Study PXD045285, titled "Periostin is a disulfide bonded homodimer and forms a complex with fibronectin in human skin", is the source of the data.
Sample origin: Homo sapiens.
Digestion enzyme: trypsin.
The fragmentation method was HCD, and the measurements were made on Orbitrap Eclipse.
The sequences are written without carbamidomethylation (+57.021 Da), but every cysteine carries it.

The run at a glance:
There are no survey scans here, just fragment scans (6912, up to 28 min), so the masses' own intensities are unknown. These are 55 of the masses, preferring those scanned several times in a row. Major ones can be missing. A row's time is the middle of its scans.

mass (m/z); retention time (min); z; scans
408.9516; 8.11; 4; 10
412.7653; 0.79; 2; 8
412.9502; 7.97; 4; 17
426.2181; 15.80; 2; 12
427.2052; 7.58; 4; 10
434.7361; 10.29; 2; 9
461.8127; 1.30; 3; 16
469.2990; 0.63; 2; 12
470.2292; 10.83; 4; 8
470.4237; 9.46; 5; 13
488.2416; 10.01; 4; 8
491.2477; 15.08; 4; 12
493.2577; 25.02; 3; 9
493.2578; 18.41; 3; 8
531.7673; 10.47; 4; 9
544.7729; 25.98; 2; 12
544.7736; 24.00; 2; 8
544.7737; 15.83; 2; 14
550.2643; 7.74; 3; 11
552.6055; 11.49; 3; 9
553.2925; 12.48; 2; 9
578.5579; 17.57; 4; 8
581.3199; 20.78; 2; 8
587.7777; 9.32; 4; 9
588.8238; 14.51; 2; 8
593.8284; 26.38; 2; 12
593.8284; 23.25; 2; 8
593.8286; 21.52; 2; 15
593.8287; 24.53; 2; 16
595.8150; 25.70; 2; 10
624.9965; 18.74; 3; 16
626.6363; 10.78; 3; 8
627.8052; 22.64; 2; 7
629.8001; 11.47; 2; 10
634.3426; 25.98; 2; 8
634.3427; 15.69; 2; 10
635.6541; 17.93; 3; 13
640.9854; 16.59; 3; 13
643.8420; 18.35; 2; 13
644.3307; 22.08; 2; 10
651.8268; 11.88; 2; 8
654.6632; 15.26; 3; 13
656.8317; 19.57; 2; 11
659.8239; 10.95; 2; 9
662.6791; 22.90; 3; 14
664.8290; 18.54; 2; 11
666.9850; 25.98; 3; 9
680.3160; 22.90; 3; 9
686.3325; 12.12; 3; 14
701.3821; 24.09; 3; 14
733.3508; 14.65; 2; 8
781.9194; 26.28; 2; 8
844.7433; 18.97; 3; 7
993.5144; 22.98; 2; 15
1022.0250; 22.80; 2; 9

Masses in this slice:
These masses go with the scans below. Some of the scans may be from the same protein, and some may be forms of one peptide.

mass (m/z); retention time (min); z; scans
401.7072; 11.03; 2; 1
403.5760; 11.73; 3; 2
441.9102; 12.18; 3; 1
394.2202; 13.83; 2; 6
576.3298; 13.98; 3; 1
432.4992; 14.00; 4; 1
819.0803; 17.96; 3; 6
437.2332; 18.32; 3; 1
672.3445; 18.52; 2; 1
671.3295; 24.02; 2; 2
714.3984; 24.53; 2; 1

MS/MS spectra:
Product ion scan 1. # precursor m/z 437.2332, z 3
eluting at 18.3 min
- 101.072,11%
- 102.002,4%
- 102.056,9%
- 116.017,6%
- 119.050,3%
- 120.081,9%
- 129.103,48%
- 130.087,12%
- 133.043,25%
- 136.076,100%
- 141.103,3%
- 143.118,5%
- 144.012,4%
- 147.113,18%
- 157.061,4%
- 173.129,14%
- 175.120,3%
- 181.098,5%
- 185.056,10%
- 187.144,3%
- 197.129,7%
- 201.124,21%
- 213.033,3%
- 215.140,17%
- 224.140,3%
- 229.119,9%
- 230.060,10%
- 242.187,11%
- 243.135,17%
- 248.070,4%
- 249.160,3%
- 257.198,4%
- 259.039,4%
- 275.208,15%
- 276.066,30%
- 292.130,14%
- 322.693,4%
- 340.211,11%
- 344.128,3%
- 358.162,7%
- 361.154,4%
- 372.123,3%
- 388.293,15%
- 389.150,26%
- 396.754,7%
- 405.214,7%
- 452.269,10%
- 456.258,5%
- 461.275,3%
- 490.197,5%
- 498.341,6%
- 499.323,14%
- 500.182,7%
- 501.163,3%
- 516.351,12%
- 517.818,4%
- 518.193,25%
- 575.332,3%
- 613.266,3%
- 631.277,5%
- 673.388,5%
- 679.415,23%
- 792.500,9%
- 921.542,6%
Best match: CDLEIYQLKK (99%)
From: Periplakin (PPL, O60437)
Fragment ions:
imm. Y: 136.08
y1-H2O: 129.10
b2: 276.07
b3: 389.15
a1: 133.04
b4: 518.19
y5: 679.42
internal-DL-CO: 201.12
y1: 147.11
internal-LE: 243.14
internal-LE-CO: 215.14
y2: 275.21
y3: 388.29
internal-YQ: 292.13
y4-NH3: 499.32
y4: 516.35
y1-NH3: 130.09
internal-LK: 242.19
y5++: 340.21
imm. Q: 101.07
y7-H2O++: 452.27
y6: 792.50
imm. E: 102.06
internal-DL: 229.12
internal-IYQ: 405.21
b4-H2O: 500.18
y6++: 396.75
internal-DLE: 358.16
y4-H2O: 498.34
y7: 921.54
b5: 631.28
a4: 490.20
y8++: 517.82
a3: 361.15
y2-H2O: 257.20
a2: 248.07
y9++: 575.33
y7++: 461.28
b5-H2O: 613.27

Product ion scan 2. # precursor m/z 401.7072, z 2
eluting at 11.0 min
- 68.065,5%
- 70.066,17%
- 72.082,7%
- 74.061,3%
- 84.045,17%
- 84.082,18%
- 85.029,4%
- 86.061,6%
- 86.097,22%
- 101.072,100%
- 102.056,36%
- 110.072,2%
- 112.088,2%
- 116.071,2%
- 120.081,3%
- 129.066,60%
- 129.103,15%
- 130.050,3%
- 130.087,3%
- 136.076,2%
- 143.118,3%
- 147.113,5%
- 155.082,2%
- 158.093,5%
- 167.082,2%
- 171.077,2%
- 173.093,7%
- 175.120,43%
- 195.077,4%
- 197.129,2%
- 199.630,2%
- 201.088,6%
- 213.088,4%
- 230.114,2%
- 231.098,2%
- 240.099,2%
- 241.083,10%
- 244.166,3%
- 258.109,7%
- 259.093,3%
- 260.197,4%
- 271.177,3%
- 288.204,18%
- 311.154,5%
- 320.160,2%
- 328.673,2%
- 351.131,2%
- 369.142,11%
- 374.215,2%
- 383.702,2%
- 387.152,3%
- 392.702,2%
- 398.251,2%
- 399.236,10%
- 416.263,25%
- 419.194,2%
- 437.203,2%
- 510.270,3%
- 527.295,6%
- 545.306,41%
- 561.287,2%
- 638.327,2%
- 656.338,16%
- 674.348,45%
Best match: GAEEQLR (98%)
From: Periplakin (PPL, O60437)
Fragment ions:
a2: 101.07
b2: 129.07
y5: 674.35
y1: 175.12
y4: 545.31
imm. E: 102.06
y3: 416.26
imm. L/I: 86.10
y2: 288.20
imm. E-H2O: 84.05
y5-H2O: 656.34
b4-H2O: 369.14
internal-EE-H2O: 241.08
y3-NH3: 399.24
b3: 258.11
internal-AE-CO: 173.09
internal-AE: 201.09
y4-H2O: 527.30
y1-NH3: 158.09
internal-EE: 259.09
y2-NH3: 271.18
b4: 387.15
y3-H2O: 398.25
internal-EE-CO: 231.10
imm. R-NH3: 112.09
b3-H2O: 240.10
a3: 230.11
precursor-H2O++: 392.70
y5-H2O++: 328.67

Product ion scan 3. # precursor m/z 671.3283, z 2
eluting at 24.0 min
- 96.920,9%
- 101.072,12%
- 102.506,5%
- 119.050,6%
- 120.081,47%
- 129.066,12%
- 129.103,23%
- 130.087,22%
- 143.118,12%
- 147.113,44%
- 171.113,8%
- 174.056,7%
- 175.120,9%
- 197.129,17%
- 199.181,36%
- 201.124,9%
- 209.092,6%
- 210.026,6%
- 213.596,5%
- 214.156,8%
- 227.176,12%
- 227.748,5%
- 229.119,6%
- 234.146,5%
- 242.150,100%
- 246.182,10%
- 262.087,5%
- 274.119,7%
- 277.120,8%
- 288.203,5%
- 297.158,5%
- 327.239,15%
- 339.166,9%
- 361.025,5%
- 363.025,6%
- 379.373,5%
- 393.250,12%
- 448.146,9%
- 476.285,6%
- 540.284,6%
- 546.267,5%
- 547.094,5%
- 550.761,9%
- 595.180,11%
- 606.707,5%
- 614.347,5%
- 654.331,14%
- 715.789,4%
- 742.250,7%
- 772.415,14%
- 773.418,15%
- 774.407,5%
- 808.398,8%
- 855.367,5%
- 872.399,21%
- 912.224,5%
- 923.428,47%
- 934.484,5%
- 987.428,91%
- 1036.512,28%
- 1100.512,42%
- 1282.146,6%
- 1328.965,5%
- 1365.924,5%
Best match: AGLIDW[Dioxidation]NM[Oxidation]FVK (90%)
From: Periplakin (PPL, O60437)
Fragment ions:
b3: 242.15
y7: 987.43
imm. F: 120.08
y7-CH4SO: 923.43
y1: 147.11
y8: 1100.51
internal-LI-CO: 199.18
y8-CH4SO: 1036.51
y1-H2O: 129.10
y1-NH3: 130.09
y6: 872.40
y5: 654.33
internal-LI: 227.18
b2: 129.07
internal-GL-CO: 143.12
y3: 393.25
a2: 101.07
internal-DW[Dioxidation]NM[Oxidation]: 595.18
y2: 246.18
internal-ID-CO: 201.12
y8++: 550.76
internal-DW[Dioxidation]N: 448.15
y6-CH4SO: 808.40
internal-GL: 171.11
a3: 214.16
y4-CH4SO: 476.29
internal-ID: 229.12
y4: 540.28
y6-NH3: 855.37
internal-NM[Oxidation]: 262.09

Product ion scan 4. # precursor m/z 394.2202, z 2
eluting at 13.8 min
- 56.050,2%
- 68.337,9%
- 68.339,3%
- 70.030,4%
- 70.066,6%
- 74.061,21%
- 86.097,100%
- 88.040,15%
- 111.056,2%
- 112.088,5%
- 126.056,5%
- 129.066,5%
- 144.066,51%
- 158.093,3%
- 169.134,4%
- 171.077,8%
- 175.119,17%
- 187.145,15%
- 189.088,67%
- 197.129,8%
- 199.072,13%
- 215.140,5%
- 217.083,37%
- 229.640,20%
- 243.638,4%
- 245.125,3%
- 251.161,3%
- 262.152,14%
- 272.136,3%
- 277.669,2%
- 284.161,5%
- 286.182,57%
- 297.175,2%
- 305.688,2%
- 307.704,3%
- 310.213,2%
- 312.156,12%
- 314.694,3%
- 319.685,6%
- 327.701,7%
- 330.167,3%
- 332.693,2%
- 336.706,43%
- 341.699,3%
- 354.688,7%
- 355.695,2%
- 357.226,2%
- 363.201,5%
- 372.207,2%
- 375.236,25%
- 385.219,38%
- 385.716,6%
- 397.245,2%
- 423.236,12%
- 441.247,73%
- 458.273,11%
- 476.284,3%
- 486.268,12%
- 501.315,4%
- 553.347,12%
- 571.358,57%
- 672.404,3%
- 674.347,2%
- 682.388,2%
Best match: none found

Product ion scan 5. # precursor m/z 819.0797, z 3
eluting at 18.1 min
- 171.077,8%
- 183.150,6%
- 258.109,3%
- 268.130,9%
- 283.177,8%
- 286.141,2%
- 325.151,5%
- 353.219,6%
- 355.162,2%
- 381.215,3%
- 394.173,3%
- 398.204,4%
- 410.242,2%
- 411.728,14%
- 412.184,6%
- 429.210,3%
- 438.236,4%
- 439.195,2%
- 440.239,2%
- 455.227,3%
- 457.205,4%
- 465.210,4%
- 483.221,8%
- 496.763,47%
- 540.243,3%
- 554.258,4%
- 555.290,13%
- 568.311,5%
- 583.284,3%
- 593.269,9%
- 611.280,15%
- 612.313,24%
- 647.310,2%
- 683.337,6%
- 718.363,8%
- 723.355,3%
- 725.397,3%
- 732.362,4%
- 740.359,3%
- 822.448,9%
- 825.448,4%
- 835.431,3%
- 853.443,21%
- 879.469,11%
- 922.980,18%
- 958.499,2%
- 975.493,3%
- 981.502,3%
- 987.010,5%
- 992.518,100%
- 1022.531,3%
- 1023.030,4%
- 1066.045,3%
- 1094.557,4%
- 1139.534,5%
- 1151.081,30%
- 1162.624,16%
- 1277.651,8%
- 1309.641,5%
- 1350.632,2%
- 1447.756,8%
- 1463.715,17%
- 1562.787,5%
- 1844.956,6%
Best match: unidentified

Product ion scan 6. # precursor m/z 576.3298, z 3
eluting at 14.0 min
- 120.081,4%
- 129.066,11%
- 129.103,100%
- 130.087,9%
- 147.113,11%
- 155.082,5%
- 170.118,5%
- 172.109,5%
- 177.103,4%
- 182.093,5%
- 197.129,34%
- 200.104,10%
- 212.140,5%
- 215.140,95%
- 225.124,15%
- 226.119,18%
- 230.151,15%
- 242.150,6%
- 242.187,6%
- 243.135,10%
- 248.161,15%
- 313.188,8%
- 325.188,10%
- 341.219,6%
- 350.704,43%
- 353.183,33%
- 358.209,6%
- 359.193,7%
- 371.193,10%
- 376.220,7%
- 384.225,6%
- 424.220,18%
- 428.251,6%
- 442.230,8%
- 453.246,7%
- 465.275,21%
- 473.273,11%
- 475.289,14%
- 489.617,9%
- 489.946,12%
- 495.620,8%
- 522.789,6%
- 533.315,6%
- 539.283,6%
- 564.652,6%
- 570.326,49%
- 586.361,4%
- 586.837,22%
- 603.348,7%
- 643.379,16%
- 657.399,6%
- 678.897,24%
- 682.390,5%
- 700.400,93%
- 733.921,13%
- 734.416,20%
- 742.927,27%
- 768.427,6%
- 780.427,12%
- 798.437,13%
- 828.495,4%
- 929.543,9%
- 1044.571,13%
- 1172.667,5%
Best match: EIQALKDTKPQVQTK (99%)
From: Periplakin (PPL, O60437)
Fragment ions:
y1-H2O: 129.10
a2: 215.14
y6: 700.40
precursor-H2O+++: 570.33
y6++: 350.70
b3-H2O: 353.18
y13++: 742.93
y12++: 678.90
y10++: 586.84
y8++: 465.28
y13-NH3++: 734.42
b4-H2O: 424.22
internal-PQ: 226.12
y11++: 643.38
y2-H2O: 230.15
b2-H2O: 225.12
y2: 248.16
y4: 475.29
y9: 1044.57
y13-H2O++: 733.92
b7: 798.44
b7-H2O: 780.43
y1: 147.11
internal-KDTK: 473.27
internal-PQV: 325.19
b2: 243.14
internal-QA: 200.10
b3: 371.19
y8: 929.54
y1-NH3: 130.09
b4: 442.23
internal-IQA: 313.19
y13+++: 495.62
y3: 376.22
y3-NH3: 359.19
internal-PQVQ: 453.25
y5: 603.35
y3-H2O: 358.21
y9++: 522.79
internal-LK: 242.19
y14+++: 533.32
internal-IQ: 242.15
internal-ALKD: 428.25
y6-H2O: 682.39
internal-QA-CO: 172.11
y10: 1172.67
y7: 828.50

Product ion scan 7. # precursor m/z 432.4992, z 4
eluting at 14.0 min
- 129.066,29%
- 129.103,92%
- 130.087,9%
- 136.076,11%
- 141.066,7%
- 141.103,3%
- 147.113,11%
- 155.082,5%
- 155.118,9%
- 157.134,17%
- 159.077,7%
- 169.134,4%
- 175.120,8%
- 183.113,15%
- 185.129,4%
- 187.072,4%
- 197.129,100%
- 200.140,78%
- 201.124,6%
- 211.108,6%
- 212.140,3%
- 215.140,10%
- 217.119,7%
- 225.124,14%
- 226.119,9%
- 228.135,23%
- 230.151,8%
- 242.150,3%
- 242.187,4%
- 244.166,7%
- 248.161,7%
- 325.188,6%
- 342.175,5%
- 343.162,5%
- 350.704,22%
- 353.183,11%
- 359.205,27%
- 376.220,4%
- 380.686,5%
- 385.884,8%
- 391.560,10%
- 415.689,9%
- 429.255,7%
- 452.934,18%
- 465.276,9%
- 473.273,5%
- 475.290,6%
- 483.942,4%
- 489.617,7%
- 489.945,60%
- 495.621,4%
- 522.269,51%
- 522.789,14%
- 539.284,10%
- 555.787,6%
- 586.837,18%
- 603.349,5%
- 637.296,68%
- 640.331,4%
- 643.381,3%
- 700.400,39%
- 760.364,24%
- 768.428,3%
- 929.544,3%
The same neutral mass as scan 6, in a different charge state and at about the same time. Recurring here: scan 6's y6, y6++, y8, y8++, y9++, y10++, y11++ and y13+++.
Best match: EIQALKDTKPQVQTK (99%)
From: Periplakin (PPL, O60437)
Fragment ions:
y1-H2O: 129.10
y6: 700.40
y6++: 350.70
y12+++: 452.93
y10++: 586.84
y9++: 522.79
b2-H2O: 225.12
y1: 147.11
b3-H2O: 353.18
y10+++: 391.56
a2: 215.14
y8++: 465.28
y1-NH3: 130.09
y2-H2O: 230.15
y2: 248.16
y11+++: 429.26
y4: 475.29
internal-PQV: 325.19
y5: 603.35
internal-KDTK: 473.27
y3: 376.22
y13+++: 495.62
y11++: 643.38
y8: 929.54

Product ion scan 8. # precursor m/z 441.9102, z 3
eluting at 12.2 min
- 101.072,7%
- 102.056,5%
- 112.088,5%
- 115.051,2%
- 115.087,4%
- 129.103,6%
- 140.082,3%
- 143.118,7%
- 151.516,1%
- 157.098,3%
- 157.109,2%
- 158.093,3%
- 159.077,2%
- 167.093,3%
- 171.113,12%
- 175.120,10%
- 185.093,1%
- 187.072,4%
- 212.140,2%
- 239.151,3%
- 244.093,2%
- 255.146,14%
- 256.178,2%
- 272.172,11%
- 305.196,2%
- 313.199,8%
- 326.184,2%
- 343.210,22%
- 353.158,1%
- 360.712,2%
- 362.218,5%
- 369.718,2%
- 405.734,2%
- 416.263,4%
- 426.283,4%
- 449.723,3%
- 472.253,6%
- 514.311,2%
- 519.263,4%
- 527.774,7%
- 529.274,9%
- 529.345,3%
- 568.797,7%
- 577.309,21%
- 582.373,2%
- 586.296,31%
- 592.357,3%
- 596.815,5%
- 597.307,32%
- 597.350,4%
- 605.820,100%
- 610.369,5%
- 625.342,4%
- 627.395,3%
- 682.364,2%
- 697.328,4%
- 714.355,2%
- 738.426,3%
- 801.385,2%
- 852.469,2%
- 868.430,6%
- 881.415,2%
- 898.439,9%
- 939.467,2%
Best match: LGVRPSQGGEAPR (99%)
From: Fibronectin (FN1, P02751)
Fragment ions:
y12++: 605.82
y12-NH3++: 597.31
y6: 586.30
y3: 343.21
y11++: 577.31
y2-NH3: 255.15
b2: 171.11
y2: 272.17
y1: 175.12
y9: 898.44
y5: 529.27
internal-GVR: 313.20
a2: 143.12
imm. Q: 101.07
y11-NH3++: 568.80
y10++: 527.77
y4: 472.25
internal-GV-CO: 129.10
imm. E: 102.06
imm. R-NH3: 112.09
b6: 610.37
y12-H2O++: 596.82
y10-NH3++: 519.26
b4: 426.28
internal-GE: 187.07
y7-NH3: 697.33
b6-H2O: 592.36
internal-GV: 157.10
b7: 738.43
y9++: 449.72
y1-NH3: 158.09
internal-GE-CO: 159.08
y8: 801.39
internal-GG: 115.05
internal-GGE: 244.09
y9-NH3: 881.42
a6: 582.37
y3-NH3: 326.18
b7++: 369.72
y1-H2O: 157.11
internal-VR: 256.18
b9: 852.47
y7: 714.36
b7-H2O++: 360.71
internal-PS: 185.09

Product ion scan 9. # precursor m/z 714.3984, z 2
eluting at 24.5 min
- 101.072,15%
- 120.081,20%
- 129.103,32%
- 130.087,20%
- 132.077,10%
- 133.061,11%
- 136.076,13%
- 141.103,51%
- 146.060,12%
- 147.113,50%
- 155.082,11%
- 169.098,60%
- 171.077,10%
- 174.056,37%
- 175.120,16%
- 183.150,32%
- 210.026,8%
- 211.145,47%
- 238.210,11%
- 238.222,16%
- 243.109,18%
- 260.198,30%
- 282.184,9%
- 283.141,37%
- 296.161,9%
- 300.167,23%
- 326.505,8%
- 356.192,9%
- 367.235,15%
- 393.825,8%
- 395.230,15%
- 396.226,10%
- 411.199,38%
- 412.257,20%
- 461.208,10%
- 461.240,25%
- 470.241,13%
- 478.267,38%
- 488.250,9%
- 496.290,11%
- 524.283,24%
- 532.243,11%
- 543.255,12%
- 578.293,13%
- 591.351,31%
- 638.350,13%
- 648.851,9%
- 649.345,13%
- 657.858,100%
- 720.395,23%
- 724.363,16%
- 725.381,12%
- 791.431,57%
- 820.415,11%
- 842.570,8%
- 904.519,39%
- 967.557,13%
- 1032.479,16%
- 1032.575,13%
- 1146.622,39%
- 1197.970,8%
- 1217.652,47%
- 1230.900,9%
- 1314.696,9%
Best match: IPANQLAELW[Dioxidation]LK (90%)
From: Myoferlin (MYOF, Q9NZM1)
Fragment ions:
y11++: 657.86
internal-PA: 169.10
y6: 791.43
internal-PA-CO: 141.10
y1: 147.11
b2: 211.15
y10: 1217.65
y7: 904.52
y9: 1146.62
internal-PANQ: 411.20
y3: 478.27
internal-PAN: 283.14
y1-H2O: 129.10
a2: 183.15
y4: 591.35
y2: 260.20
y3-NH3: 461.24
b5: 524.28
y5: 720.40
y1-NH3: 130.09
internal-NQ: 243.11
imm. Q: 101.07
y11-NH3++: 649.35
y8: 1032.58
b8-NH3: 820.42
a5: 496.29
internal-AELW[Dioxidation]: 532.24
b4: 396.23
y11-H2O++: 648.85
b3: 282.18
internal-NQL: 356.19

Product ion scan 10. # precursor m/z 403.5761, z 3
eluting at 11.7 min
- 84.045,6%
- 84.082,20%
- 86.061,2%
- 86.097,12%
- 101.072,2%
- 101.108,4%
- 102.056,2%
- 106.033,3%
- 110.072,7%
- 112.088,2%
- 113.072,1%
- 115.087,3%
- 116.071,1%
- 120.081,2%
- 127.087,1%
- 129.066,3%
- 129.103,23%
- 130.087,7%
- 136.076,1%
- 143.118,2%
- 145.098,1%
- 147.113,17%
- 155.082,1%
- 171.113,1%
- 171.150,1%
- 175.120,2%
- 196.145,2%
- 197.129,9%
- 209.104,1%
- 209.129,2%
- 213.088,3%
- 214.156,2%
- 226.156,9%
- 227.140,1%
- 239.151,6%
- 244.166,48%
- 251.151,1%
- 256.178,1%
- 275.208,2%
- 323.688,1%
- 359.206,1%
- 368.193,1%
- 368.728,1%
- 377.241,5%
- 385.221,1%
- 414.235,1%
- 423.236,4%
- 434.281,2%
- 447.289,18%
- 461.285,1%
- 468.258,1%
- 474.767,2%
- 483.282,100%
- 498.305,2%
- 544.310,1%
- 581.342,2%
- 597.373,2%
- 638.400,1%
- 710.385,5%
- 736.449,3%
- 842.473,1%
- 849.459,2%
Best match: VREIVRPDPK (99%)
From: Periplakin (PPL, O60437)
Fragment ions:
b8++: 483.28
y2: 244.17
y1-H2O: 129.10
imm. K-NH3: 84.08
y1: 147.11
imm. L/I: 86.10
y2-H2O: 226.16
y1-NH3: 130.09
imm. E-H2O: 84.05
b2-NH3: 239.15
b6++: 377.24
imm. K: 101.11
internal-PD: 213.09
b6-NH3: 736.45
b4: 498.31
b5: 597.37
imm. R-NH3: 112.09
b8-NH3++: 474.77
imm. E: 102.06
b2: 256.18
y2-NH3: 227.14
b3: 385.22
internal-VRPD: 468.26
b6-NH3++: 368.73
b3-NH3: 368.19

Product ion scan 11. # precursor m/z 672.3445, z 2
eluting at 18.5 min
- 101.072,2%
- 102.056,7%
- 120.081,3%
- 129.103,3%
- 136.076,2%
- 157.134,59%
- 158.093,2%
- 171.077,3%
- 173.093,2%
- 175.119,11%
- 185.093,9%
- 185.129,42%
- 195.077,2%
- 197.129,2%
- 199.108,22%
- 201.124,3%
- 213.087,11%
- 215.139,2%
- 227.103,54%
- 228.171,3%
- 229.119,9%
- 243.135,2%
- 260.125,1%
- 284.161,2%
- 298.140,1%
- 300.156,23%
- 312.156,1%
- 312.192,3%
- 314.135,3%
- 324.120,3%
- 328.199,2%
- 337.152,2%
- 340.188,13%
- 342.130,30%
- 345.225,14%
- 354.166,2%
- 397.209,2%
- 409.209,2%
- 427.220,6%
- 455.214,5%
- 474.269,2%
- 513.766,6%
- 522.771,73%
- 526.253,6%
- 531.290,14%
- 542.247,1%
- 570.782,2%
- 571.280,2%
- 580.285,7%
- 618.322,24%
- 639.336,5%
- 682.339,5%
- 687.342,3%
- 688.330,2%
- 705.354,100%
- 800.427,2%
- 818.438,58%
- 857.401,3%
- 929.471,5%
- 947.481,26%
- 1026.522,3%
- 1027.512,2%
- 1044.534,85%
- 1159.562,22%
Best match: ALDPEISSGEGLR (99%)
From: Desmocollin-1 (DSC1, Q08554)
Fragment ions:
y7: 705.35
y10: 1044.53
y10++: 522.77
a2: 157.13
y8: 818.44
internal-PE: 227.10
b2: 185.13
internal-DPE: 342.13
y9: 947.48
y6: 618.32
b3: 300.16
internal-PE-CO: 199.11
y11: 1159.56
y5: 531.29
y3: 345.23
internal-PEI: 340.19
internal-DP: 213.09
y1: 175.12
internal-DP-CO: 185.09
internal-LD: 229.12
imm. E: 102.06
y11++: 580.29
b5: 526.25
y10-H2O++: 513.77
internal-PEIS: 427.22
y9-H2O: 929.47
internal-LDPE: 455.21
b6: 639.34
internal-DPE-H2O: 324.12
internal-IS: 201.12
y7-H2O: 687.34
y10-H2O: 1026.52
y4: 474.27
internal-EI-CO: 215.14
y8-H2O: 800.43
y10-NH3: 1027.51
b4: 397.21
y7-NH3: 688.33
y3-NH3: 328.20
y11-H2O++: 571.28
y1-NH3: 158.09
internal-EI: 243.14

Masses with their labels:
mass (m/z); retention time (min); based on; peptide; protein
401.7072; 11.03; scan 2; GAEEQLR; PPL
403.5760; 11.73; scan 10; VREIVRPDPK; PPL
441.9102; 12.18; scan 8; LGVRPSQGGEAPR; FN1
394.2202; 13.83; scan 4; unassigned; -
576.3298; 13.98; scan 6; EIQALKDTKPQVQTK; PPL
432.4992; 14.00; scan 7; EIQALKDTKPQVQTK; PPL
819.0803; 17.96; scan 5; unassigned; -
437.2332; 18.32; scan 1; CDLEIYQLKK; PPL
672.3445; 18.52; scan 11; ALDPEISSGEGLR; DSC1
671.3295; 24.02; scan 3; AGLIDW[Dioxidation]NM[Oxidation]FVK; PPL
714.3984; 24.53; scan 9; IPANQLAELW[Dioxidation]LK; MYOF

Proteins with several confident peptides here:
- Scans 1, 2, 3, 6, 7 and 10: 5 peptides of Periplakin (PPL, O60437). These scans cover residues 1174-1183, 1204-1210, 1265-1289 and 1677-1687 of its 1756 residues.